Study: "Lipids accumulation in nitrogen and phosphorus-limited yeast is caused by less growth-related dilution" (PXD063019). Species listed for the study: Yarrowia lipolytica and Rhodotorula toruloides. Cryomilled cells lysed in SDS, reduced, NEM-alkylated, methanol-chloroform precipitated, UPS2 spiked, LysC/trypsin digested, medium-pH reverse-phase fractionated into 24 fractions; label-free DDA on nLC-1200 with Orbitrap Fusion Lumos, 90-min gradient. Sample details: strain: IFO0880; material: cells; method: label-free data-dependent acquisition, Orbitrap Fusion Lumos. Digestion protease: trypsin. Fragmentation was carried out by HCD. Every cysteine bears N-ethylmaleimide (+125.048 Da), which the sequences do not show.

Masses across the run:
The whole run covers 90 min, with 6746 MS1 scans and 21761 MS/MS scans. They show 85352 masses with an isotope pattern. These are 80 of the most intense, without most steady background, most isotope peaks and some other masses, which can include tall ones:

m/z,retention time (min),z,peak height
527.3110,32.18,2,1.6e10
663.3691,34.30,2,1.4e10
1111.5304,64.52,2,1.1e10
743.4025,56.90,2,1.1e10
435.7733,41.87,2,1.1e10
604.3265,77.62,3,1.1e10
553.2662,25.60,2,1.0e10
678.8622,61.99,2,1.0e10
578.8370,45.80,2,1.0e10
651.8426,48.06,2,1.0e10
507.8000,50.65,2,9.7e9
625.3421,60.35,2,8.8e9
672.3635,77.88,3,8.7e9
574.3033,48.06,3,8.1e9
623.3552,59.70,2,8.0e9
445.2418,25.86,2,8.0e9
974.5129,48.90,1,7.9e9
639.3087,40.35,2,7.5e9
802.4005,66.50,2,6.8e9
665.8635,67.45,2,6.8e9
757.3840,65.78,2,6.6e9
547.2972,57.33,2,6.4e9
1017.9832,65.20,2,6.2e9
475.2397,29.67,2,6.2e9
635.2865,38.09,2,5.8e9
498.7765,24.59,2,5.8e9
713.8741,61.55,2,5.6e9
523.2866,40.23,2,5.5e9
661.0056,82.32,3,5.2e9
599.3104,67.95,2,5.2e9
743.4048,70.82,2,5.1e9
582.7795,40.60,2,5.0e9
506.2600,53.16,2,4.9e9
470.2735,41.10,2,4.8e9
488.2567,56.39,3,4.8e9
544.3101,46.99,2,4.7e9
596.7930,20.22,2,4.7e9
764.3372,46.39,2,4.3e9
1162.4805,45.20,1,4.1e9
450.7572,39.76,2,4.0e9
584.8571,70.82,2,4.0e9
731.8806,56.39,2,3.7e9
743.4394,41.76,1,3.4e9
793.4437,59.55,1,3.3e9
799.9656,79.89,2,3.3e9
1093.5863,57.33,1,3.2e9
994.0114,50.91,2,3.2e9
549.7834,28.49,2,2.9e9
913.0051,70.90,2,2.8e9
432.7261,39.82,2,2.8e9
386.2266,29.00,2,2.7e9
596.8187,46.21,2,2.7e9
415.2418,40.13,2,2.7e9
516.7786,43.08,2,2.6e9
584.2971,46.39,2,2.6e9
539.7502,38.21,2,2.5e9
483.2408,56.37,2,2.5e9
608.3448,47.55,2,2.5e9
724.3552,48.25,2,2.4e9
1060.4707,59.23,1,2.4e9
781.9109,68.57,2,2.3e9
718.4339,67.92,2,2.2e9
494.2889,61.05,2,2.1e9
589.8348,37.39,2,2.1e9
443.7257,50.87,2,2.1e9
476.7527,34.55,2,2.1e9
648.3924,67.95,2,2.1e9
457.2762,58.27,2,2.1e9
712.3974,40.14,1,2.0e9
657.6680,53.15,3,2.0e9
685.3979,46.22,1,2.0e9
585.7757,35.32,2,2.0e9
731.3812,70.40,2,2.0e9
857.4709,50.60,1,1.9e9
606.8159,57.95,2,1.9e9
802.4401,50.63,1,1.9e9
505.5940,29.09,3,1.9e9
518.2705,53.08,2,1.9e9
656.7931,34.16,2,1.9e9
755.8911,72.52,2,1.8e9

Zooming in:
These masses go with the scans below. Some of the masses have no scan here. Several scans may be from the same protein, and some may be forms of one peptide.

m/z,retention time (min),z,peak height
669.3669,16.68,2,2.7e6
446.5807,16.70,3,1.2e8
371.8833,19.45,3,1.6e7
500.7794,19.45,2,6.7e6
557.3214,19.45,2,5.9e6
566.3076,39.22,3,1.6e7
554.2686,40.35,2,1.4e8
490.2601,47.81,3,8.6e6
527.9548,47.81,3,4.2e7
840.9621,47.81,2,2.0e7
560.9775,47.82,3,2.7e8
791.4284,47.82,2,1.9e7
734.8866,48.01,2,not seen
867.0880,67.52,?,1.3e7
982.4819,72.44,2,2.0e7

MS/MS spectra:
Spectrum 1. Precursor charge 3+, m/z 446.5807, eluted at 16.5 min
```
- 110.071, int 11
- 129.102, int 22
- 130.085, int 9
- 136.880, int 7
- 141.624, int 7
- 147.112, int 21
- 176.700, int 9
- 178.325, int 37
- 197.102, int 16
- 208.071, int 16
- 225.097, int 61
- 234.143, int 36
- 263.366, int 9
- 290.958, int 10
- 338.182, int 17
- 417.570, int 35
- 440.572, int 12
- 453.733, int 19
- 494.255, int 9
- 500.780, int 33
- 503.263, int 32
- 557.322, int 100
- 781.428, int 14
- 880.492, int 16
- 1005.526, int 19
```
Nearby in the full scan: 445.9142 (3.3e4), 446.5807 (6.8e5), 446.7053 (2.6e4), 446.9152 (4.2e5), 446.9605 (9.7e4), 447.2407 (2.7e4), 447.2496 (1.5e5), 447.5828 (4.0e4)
Peak identities: y1 +K = 147.11, y2 +S = 234.14, y10++ = 500.78, y11++ +L = 557.32, y12+++ +H = 417.57, b2 +SH = 225.10, b3 +L = 338.18, b9++ = 453.73, b10 +V = 1005.53, b10++ = 503.26, y1-H2O = 129.10, y1-NH3 = 130.09, b10-H2O++ = 494.26, a2 = 197.10, prec-H2O+++ = 440.57, Imm-H = 110.07
Putative peptide: SHLGRPNGSVVSK
Posterior probability: 0.99

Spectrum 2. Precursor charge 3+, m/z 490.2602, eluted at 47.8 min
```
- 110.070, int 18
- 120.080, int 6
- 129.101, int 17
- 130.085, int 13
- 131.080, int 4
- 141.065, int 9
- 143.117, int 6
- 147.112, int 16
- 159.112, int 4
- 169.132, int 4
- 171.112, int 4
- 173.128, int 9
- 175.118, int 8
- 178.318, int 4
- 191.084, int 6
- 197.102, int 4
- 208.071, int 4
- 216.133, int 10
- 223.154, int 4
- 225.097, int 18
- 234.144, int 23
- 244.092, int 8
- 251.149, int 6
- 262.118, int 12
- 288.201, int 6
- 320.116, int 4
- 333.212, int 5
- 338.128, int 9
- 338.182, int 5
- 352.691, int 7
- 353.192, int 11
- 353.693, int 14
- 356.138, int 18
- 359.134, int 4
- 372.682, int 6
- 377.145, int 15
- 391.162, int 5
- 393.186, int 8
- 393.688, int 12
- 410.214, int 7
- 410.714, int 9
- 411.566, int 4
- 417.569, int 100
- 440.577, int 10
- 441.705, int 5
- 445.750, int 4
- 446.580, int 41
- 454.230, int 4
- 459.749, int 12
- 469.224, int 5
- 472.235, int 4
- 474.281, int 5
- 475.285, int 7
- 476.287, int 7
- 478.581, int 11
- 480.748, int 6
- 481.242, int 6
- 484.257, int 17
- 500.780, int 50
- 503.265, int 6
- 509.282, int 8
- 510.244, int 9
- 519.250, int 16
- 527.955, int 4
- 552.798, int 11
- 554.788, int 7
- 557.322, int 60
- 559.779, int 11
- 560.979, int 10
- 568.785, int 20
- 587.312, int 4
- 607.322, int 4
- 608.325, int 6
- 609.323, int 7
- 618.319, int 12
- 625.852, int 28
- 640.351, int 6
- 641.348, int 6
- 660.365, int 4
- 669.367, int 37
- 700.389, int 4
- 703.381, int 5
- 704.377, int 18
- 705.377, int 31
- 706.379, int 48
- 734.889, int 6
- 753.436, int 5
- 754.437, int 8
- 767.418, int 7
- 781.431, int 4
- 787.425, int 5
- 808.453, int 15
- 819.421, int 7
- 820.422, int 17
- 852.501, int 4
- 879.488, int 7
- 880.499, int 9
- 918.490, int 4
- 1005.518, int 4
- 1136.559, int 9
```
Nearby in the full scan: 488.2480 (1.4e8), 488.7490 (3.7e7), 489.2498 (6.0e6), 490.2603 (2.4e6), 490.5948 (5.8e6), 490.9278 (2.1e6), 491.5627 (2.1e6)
Compared with scan 1, the neutral mass is about 131.04 Da heavier. Shared peaks include scan 1's y1, y2, y10++, y11++ and y12+++. Shifted by that mass, divided by the ion's charge: that scan's b2 to 356.14 (b3 here), b3 to 469.22 (b4 here), b9++ to 519.25 (b10++ here), b10 to 1136.56 (b11 here), b10++ to 568.79 (b11++ here).
Peak identities: y1 +K = 147.11, y2 +S = 234.14, y3 +V = 333.21, y8 = 787.43, y10++ +GR = 500.78, y11++ +L = 557.32, y12++ +H = 625.85, y12+++ = 417.57, y13++ +S = 669.37, y13+++ = 446.58, b3 +MSH = 356.14, b4 +L = 469.22, b10++ = 519.25, b11 +V = 1136.56, b11++ = 568.79, b12++ +V = 618.32, y1-H2O = 129.10, y1-NH3 = 130.09, y2-H2O = 216.13, y13-H2O++ = 660.37, b3-H2O = 338.13, b10-H2O++ = 510.24, b11-H2O++ = 559.78, a2 = 191.08, prec-H2O+++ = 484.26, prec++ = 734.89, int. SHL = 338.18, Imm-H = 110.07
Putative peptide: MSHLGRPNGSVVSK
Posterior probability: 0.99

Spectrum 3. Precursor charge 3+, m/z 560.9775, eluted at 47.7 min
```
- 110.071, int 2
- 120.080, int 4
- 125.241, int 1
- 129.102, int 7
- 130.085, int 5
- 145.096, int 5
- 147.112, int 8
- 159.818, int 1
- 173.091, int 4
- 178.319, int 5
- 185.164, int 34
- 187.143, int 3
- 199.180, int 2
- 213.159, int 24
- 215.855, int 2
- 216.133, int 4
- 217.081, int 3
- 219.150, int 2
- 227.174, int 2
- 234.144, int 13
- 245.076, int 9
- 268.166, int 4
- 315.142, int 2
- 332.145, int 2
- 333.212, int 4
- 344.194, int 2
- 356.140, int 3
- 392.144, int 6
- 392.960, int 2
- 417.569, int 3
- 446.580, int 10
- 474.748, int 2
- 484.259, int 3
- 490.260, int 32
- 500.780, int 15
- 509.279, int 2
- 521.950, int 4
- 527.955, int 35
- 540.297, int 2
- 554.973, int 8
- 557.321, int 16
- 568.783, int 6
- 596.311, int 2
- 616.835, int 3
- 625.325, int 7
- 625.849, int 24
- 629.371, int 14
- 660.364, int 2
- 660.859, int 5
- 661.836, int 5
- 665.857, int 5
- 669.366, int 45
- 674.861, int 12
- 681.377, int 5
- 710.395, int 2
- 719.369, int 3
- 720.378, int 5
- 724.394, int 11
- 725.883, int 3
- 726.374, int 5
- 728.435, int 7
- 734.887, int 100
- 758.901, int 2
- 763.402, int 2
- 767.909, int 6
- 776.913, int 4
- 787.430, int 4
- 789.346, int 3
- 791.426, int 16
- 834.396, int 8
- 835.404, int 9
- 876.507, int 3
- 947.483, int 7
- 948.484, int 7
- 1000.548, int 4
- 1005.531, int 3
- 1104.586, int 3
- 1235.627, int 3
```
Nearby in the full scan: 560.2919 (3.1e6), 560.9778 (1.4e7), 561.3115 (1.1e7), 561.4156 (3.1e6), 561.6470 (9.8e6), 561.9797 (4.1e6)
Against scan 2, the neutral mass is about 212.15 Da heavier. The two peak together, so the shorter may have broken off the longer in the ion source. Recurring here: that scan's y2, y3, y8, y10++, y11++, y12++, y13++ and y13+++. Shifted by that mass, divided by the ion's charge: scan 2's b4 to 681.38 (b6 here), b10++ to 625.33 (b12++ here), b11++ to 674.86 (b13++ here), b12++ to 724.39 (b14++ here).
Peak identities: y1 +K = 147.11, y2 +S = 234.14, y3 +V = 333.21, y8 = 787.43, y10 +GR = 1000.55, y10++ = 500.78, y11++ +L = 557.32, y12++ +H = 625.85, y13++ +S = 669.37, y13+++ = 446.58, y14++ +M = 734.89, y14+++ = 490.26, y15++ +L = 791.43, y15+++ = 527.96, b2 +VL = 213.16, b6 = 681.38, b12++ = 625.33, b13++ +V = 674.86, b14++ +V = 724.39, b15++ +S = 767.91, y1-H2O = 129.10, y1-NH3 = 130.09, y2-H2O = 216.13, y13-H2O++ = 660.36, y13-NH3++ = 660.86, y14-H2O++ = 725.88, y14-NH3++ = 726.37, b7-H2O = 720.38, b13-H2O++ = 665.86, b15-H2O++ = 758.90, a2 = 185.16, prec-H2O+++ = 554.97, int. MSH = 356.14, Imm-H = 110.07
Putative peptide: VLMSHLGRPNGSVVSK
Posterior probability: 0.99

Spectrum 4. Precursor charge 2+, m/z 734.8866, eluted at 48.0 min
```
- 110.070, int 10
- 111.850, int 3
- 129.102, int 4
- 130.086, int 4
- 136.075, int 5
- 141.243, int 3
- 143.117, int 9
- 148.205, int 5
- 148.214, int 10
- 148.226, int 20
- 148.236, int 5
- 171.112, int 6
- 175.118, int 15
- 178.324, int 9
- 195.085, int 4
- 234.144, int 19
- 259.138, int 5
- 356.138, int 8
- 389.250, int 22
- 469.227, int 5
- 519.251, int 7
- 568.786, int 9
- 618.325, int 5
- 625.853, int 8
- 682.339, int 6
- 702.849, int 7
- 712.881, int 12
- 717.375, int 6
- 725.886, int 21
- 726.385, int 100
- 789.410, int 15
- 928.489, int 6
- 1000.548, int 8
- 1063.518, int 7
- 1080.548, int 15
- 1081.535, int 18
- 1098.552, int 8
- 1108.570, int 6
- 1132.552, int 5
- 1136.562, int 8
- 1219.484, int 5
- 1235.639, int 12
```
Same neutral mass as scan 2, at another charge and at about the same time. Recurring here: that scan's b3, b4, b10++, b11, b11++, b12++, y2 and y12++.
Peak identities: y2 +SK = 234.14, y10 = 1000.55, y12++ +HL = 625.85, b3 +MSH = 356.14, b4 +L = 469.23, b6 +GR = 682.34, b10++ = 519.25, b11 +V = 1136.56, b11++ = 568.79, b12 +V = 1235.64, b12++ = 618.33, y1-H2O = 129.10, y1-NH3 = 130.09, a11 = 1108.57, prec-H2O++ = 725.89, prec-NH3++ = 726.39, int. LG-CO = 143.12, int. LG = 171.11, Imm-H = 110.07
Putative peptide: MSHLGRPNGSVVSK
Posterior probability: 0.99

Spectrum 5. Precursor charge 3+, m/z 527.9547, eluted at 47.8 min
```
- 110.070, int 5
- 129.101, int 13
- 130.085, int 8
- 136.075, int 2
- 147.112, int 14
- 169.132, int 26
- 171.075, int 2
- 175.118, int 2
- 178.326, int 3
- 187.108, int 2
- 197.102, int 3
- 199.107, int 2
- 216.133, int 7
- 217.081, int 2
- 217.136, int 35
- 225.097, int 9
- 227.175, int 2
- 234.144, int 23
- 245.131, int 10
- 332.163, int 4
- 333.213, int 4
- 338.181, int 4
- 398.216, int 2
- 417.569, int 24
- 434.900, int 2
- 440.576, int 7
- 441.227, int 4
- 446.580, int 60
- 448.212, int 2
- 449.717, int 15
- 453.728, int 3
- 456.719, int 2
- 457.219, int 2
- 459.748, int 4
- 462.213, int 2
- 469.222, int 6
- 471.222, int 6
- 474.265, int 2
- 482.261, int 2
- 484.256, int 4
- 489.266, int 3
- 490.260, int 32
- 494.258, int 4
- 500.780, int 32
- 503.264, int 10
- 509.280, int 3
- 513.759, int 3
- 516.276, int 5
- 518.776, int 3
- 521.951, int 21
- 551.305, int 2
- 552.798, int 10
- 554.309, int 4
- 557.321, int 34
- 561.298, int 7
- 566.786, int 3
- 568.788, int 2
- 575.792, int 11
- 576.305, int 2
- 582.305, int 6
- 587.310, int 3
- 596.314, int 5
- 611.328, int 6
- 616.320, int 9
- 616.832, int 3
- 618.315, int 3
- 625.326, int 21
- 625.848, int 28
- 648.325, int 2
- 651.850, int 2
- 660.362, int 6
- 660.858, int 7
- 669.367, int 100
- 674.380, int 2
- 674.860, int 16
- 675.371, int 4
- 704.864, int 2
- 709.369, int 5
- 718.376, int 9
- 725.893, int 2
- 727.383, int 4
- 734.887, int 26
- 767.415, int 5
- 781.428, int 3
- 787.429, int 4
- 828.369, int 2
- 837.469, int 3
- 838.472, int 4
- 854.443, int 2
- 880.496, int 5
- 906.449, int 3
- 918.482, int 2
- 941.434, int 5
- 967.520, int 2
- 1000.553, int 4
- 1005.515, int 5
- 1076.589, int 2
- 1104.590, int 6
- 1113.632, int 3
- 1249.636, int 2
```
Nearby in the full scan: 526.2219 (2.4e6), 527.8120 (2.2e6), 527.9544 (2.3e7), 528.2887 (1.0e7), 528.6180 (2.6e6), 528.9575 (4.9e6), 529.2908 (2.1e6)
Relative to scan 3, this peptide measures about 99.07 Da lighter. The two peak together, so the shorter may have broken off the longer in the ion source. Recurring here: that scan's y10, y10++, y11++, y12++, y13++, y13+++, y14++ and y14+++. Moved by the same mass, divided by the ion's charge: scan 3's b6 to 582.31 (b5 here), b12++ to 575.79 (b11++ here), b13++ to 625.33 (b12++ here), b14++ to 674.86 (b13++ here), b15++ to 718.38 (b14++ here).
Peak identities: y1 +K = 147.11, y2 +S = 234.14, y3 +V = 333.21, y8 = 787.43, y10 +GR = 1000.55, y10++ = 500.78, y11 +L = 1113.63, y11++ = 557.32, y12++ +H = 625.85, y12+++ = 417.57, y13++ +S = 669.37, y13+++ = 446.58, y14++ +M = 734.89, y14+++ = 490.26, b2 +LM = 245.13, b3 +S = 332.16, b4 +H = 469.22, b5 +L = 582.31, b7++ +GR = 398.22, b11++ = 575.79, b12 +V = 1249.64, b12++ = 625.33, b13++ +V = 674.86, b14++ +S = 718.38, y1-H2O = 129.10, y1-NH3 = 130.09, y2-H2O = 216.13, y13-H2O++ = 660.36, y13-NH3++ = 660.86, b11-H2O++ = 566.79, b12-H2O++ = 616.32, b14-H2O++ = 709.37, a2 = 217.14, a4 = 441.23, a5 = 554.31, prec-H2O+++ = 521.95, int. SV = 187.11, int. SH-CO = 197.10, int. SH = 225.10, int. SHL = 338.18, Imm-H = 110.07
Putative peptide: LMSHLGRPNGSVVSK
Posterior probability: 0.99

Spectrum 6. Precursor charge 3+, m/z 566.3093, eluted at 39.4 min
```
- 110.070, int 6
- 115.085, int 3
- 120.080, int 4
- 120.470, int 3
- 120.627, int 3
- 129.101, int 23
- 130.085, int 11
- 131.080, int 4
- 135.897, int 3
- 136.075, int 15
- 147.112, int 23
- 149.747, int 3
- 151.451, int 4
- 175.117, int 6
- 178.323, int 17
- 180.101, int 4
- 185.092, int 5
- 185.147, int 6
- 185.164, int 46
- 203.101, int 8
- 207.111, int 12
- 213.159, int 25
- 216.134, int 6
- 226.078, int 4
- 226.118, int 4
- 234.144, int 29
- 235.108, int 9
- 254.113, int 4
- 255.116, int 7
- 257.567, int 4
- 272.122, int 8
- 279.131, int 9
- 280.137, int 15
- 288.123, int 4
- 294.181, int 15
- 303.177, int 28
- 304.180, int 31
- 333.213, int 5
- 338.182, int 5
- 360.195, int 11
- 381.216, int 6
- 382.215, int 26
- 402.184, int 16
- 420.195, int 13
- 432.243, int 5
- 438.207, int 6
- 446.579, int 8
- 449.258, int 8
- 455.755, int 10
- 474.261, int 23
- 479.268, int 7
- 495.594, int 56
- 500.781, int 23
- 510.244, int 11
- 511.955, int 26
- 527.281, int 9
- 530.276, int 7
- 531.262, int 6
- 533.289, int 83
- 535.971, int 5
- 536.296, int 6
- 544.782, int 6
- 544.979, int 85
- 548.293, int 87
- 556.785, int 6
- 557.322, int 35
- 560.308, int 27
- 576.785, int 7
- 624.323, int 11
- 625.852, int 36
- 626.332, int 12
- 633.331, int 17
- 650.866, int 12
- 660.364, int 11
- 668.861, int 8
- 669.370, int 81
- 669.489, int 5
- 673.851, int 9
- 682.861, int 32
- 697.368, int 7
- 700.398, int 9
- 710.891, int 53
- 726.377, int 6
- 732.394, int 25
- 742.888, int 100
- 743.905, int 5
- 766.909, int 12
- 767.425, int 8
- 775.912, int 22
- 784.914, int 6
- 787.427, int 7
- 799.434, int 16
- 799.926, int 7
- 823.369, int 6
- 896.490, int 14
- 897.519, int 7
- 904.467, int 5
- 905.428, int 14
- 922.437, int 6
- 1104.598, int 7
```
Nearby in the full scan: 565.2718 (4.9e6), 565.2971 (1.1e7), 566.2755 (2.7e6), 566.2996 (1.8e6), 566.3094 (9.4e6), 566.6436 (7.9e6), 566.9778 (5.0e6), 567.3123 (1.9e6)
Relative to scan 3, the neutral mass is about 16.00 Da heavier. Shared peaks include scan 3's y2, y3, y8, y10++, y11++, y12++, y13++ and y13+++. Moved by the same mass, divided by the ion's charge: scan 3's b6 to 697.37, b12++ to 633.33, b13++ to 682.86, b14++ to 732.39, b15++ to 775.91.
Peak identities: y1 +K = 147.11, y2 +S = 234.14, y3 +V = 333.21, y8 = 787.43, y10++ +GR = 500.78, y11++ +L = 557.32, y12++ +H = 625.85, y13++ +S = 669.37, y13+++ = 446.58, y14++ +M[Oxidation] = 742.89, y14+++ = 495.59, y15++ +L = 799.43, y15+++ = 533.29, b2 +VL = 213.16, b3 +M[Oxidation] = 360.20, b6 +SHL = 697.37, b8++ +GR = 455.76, b12++ = 633.33, b13++ +V = 682.86, b14++ +V = 732.39, b15++ +S = 775.91, y1-H2O = 129.10, y1-NH3 = 130.09, y2-H2O = 216.13, y13-H2O++ = 660.36, y14-CH4SO++ = 710.89, y15-CH4SO++ = 767.43, b12-H2O++ = 624.32, b13-H2O++ = 673.85, b15-H2O++ = 766.91, a2 = 185.16, prec-CH4SO+++ = 544.98, prec-H2O+++ = 560.31, int. SHL = 338.18, Imm-H = 110.07
Putative peptide: VLM[Oxidation]SHLGRPNGSVVSK
Posterior probability: 0.99

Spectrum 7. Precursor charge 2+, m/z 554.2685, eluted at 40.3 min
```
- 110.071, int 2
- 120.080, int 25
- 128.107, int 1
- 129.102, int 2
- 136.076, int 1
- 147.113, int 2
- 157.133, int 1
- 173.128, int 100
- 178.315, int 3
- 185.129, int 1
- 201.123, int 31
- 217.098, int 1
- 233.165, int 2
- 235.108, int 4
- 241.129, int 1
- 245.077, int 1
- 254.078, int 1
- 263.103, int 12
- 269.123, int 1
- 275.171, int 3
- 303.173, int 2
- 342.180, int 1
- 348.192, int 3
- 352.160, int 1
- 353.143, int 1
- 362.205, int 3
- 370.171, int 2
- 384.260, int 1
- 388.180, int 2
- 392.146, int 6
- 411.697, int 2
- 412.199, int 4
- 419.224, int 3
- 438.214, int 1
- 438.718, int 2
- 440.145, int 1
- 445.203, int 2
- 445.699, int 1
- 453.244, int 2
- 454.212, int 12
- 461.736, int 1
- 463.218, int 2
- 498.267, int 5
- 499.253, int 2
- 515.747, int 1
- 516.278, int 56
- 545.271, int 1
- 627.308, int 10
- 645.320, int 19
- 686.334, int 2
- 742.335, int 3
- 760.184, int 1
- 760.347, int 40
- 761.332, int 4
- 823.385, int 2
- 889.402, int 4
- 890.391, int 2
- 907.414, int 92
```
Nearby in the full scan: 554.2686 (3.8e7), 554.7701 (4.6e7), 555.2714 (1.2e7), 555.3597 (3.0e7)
Peak identities: y1 +K = 147.11, y2 +Q = 275.17, y3 +S = 362.21, y4 +G = 419.22, y5 +P = 516.28, y6 +E = 645.32, y7 +D = 760.35, y8 +F = 907.41, y8++ = 454.21, b2 +SL = 201.12, b3 +F = 348.19, b4 +D = 463.22, y1-H2O = 129.10, y5-H2O = 498.27, y5-NH3 = 499.25, y6-H2O = 627.31, y7-H2O = 742.34, y8-H2O = 889.40, y8-NH3 = 890.39, y8-NH3++ = 445.70, b4-H2O = 445.20, a2 = 173.13, int. FD-CO = 235.11, int. DE = 245.08, int. FD = 263.10, int. PGSQ = 370.17, int. FDE = 392.15, Imm-F = 120.08
Putative peptide: SLFDEPGSQK
Posterior probability: 0.99

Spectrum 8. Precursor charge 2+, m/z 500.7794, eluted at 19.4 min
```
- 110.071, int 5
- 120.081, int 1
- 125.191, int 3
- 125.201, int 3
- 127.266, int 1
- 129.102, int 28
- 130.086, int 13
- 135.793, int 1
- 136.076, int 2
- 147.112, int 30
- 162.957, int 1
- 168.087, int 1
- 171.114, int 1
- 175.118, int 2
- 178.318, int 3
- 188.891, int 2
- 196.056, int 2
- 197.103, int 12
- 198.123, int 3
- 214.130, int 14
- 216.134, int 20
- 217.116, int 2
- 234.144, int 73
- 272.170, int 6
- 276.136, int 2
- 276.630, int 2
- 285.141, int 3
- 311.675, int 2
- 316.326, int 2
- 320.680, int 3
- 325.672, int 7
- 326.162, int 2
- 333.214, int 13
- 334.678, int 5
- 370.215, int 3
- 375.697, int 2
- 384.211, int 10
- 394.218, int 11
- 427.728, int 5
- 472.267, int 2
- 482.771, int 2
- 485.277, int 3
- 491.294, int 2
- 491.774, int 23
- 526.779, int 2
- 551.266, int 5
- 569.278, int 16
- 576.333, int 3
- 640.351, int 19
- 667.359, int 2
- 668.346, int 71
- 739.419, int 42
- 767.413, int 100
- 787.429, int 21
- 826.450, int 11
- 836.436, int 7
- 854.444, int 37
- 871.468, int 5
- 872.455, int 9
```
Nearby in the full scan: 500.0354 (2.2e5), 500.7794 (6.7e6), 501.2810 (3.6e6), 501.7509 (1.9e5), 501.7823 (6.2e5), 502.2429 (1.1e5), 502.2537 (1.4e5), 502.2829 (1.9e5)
Against scan 1, this peptide measures about 337.18 Da lighter. Shared peaks include scan 1's y1 and y2. Shifted by that mass, divided by the ion's charge: that scan's b9++ to 285.14 (b6++ here), b10 to 668.35 (b7 here), b10++ to 334.68 (b7++ here).
Peak identities: y1 +K = 147.11, y2 +S = 234.14, y3 +V = 333.21, y6 +GSV = 576.33, y8 +PN = 787.43, y8++ = 394.22, y9++ +R = 472.27, b2 +GR = 214.13, b6 = 569.28, b6++ = 285.14, b7 +V = 668.35, b7++ = 334.68, b8 +V = 767.41, b8++ = 384.21, b9 +S = 854.44, b9++ = 427.73, y1-H2O = 129.10, y1-NH3 = 130.09, y2-H2O = 216.13, y2-NH3 = 217.12, b2-NH3 = 197.10, b6-H2O = 551.27, b6-H2O++ = 276.14, b6-NH3++ = 276.63, b7-H2O++ = 325.67, b7-NH3++ = 326.16, b8-NH3++ = 375.70, b9-H2O = 836.44, a7 = 640.35, a8 = 739.42, a9 = 826.45, prec-H2O++ = 491.77
Putative peptide: GRPNGSVVSK
Posterior probability: 0.99

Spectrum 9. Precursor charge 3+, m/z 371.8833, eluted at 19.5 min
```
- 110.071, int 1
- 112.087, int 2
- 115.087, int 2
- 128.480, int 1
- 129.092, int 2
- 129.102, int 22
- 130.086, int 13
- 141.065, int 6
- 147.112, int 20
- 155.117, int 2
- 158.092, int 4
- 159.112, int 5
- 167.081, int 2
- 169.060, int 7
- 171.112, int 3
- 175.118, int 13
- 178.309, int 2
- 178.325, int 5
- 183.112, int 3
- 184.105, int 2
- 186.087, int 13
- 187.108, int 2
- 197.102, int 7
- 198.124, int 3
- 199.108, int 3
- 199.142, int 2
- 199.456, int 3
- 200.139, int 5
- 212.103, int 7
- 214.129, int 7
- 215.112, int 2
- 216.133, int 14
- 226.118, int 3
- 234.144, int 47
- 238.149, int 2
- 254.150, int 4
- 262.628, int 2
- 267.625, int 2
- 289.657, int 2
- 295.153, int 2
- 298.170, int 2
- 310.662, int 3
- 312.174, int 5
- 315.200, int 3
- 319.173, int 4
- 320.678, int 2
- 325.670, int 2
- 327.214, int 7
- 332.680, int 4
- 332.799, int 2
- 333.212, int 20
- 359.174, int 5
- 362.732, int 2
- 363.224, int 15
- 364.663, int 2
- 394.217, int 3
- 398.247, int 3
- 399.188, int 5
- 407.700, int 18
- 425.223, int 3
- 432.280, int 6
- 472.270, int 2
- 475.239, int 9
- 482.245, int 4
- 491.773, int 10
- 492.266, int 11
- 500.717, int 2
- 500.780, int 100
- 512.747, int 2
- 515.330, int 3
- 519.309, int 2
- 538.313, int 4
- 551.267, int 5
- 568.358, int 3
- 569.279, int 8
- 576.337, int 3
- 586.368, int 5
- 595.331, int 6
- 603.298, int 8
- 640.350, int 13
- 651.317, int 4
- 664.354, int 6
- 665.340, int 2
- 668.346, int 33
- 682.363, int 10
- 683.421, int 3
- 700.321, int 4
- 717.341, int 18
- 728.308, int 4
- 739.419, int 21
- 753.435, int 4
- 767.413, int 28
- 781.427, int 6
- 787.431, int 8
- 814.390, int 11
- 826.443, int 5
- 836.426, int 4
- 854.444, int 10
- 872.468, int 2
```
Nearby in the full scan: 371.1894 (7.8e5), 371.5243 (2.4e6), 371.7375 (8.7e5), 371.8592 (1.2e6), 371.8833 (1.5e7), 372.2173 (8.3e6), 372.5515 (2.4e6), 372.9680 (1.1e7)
Relative to scan 8, the neutral mass is about 113.08 Da heavier. The two peak together, so the shorter may have broken off the longer in the ion source. The peaks in common include scan 8's y1, y2, y3, y6, y8, y8++ and y9++. Moved by the same mass: that scan's b2 to 327.21 (b3 here), b6 to 682.36 (b7 here), b7 to 781.43 (b8 here).
Peak identities: y1 +K = 147.11, y2 +S = 234.14, y3 +V = 333.21, y4 +V = 432.28, y5 +S = 519.31, y6 +G = 576.34, y8 +PN = 787.43, y8++ = 394.22, y9++ +R = 472.27, y10++ +G = 500.78, b2 +LG = 171.11, b3 +R = 327.21, b5 +PN = 538.31, b6 +G = 595.33, b6++ = 298.17, b7 +S = 682.36, b8 +V = 781.43, y1-H2O = 129.10, y1-NH3 = 130.09, y2-H2O = 216.13, y3-H2O = 315.20, y10-H2O++ = 491.77, y10-NH3++ = 492.27, b6-NH3++ = 289.66, b7-H2O = 664.35, b7-NH3 = 665.34, b7-H2O++ = 332.68, a8 = 753.44, int. SV-CO = 159.11, int. SV = 187.11, int. VV = 199.14, int. PN = 212.10, int. GR = 214.13, int. GRPN = 425.22, Imm-R-NH3 = 112.09
Putative peptide: LGRPNGSVVSK
Posterior probability: 0.99

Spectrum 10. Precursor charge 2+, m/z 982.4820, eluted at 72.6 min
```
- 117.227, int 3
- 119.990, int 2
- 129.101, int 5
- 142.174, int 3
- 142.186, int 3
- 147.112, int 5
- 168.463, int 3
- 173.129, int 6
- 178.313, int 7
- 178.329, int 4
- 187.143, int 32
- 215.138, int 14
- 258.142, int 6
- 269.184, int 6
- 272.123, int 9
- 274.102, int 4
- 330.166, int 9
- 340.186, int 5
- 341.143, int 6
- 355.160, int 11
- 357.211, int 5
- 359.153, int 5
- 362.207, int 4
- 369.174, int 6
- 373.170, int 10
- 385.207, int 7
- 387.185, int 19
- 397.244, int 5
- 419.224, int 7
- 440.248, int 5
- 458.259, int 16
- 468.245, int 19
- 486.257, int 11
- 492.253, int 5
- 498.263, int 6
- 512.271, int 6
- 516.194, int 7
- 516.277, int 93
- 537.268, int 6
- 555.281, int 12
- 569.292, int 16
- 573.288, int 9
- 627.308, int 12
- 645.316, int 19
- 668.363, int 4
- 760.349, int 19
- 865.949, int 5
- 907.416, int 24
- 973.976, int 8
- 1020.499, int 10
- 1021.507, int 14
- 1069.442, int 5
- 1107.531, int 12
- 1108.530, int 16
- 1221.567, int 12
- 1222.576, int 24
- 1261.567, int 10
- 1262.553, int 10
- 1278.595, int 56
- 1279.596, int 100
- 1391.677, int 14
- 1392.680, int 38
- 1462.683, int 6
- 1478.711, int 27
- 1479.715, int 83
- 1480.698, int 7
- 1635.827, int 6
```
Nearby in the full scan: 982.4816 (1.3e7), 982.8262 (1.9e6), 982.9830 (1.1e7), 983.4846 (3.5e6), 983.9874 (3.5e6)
Compared with scan 7, the neutral mass is about 856.43 Da heavier. Shared peaks include scan 7's y1, y3, y4, y5, y6, y7 and y8.
Peak identities: y1 +K = 147.11, y3 +SQ = 362.21, y4 +G = 419.22, y5 +P = 516.28, y6 +E = 645.32, y7 +D = 760.35, y8 +F = 907.42, y9 +L = 1020.50, y10 +S = 1107.53, y11 +N = 1221.57, y12 +G = 1278.60, y13 +I = 1391.68, y14 +S = 1478.71, b2 +TL = 215.14, b3 +D = 330.17, b4 +G = 387.19, b5 +V = 486.26, b6 +S = 573.29, y1-H2O = 129.10, y2-NH3 = 258.14, y5-H2O = 498.26, y6-H2O = 627.31, y12-NH3 = 1261.57, b4-H2O = 369.17, b5-H2O = 468.25, b6-H2O = 555.28, b7-H2O = 668.36, a2 = 187.14, a5 = 458.26, prec-NH3++ = 973.98, int. DGV = 272.12, int. GVSI = 357.21, int. DGVS = 359.15, int. LDGV = 385.21, y10 iso1 = 1108.53
Putative peptide: TLDGVSIGNSLFDEPGSQK
Posterior probability: 0.99

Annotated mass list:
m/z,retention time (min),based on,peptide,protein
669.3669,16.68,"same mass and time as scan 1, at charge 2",SHLGRPNGSVVSK,Phosphoglycerate kinase (A0A061BI85)
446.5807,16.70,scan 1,SHLGRPNGSVVSK,Phosphoglycerate kinase (A0A061BI85)
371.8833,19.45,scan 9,LGRPNGSVVSK,Phosphoglycerate kinase (A0A061BI85)
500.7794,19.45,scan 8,GRPNGSVVSK,Phosphoglycerate kinase (A0A061BI85)
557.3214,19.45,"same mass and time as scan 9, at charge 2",LGRPNGSVVSK,Phosphoglycerate kinase (A0A061BI85)
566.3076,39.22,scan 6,VLM[Oxidation]SHLGRPNGSVVSK,Phosphoglycerate kinase (A0A061BI85)
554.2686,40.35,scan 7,SLFDEPGSQK,Phosphoglycerate kinase (A0A061BI85)
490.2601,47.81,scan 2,MSHLGRPNGSVVSK,Phosphoglycerate kinase (A0A061BI85)
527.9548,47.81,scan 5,LMSHLGRPNGSVVSK,Phosphoglycerate kinase (A0A061BI85)
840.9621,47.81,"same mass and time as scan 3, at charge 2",VLMSHLGRPNGSVVSK,Phosphoglycerate kinase (A0A061BI85)
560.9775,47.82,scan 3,VLMSHLGRPNGSVVSK,Phosphoglycerate kinase (A0A061BI85)
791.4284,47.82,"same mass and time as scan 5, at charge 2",LMSHLGRPNGSVVSK,Phosphoglycerate kinase (A0A061BI85)
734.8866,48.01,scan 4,MSHLGRPNGSVVSK,Phosphoglycerate kinase (A0A061BI85)
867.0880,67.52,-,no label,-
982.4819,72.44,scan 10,TLDGVSIGNSLFDEPGSQK,Phosphoglycerate kinase (A0A061BI85)

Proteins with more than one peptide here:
- Scans 1, 2, 3, 4, 5, 6, 7, 8, 9 and 10: 8 peptides of Phosphoglycerate kinase (FGENESH: predicted gene_8.31, A0A061BI85). These scans cover residues 62-77 and 250-268 of its 421 residues.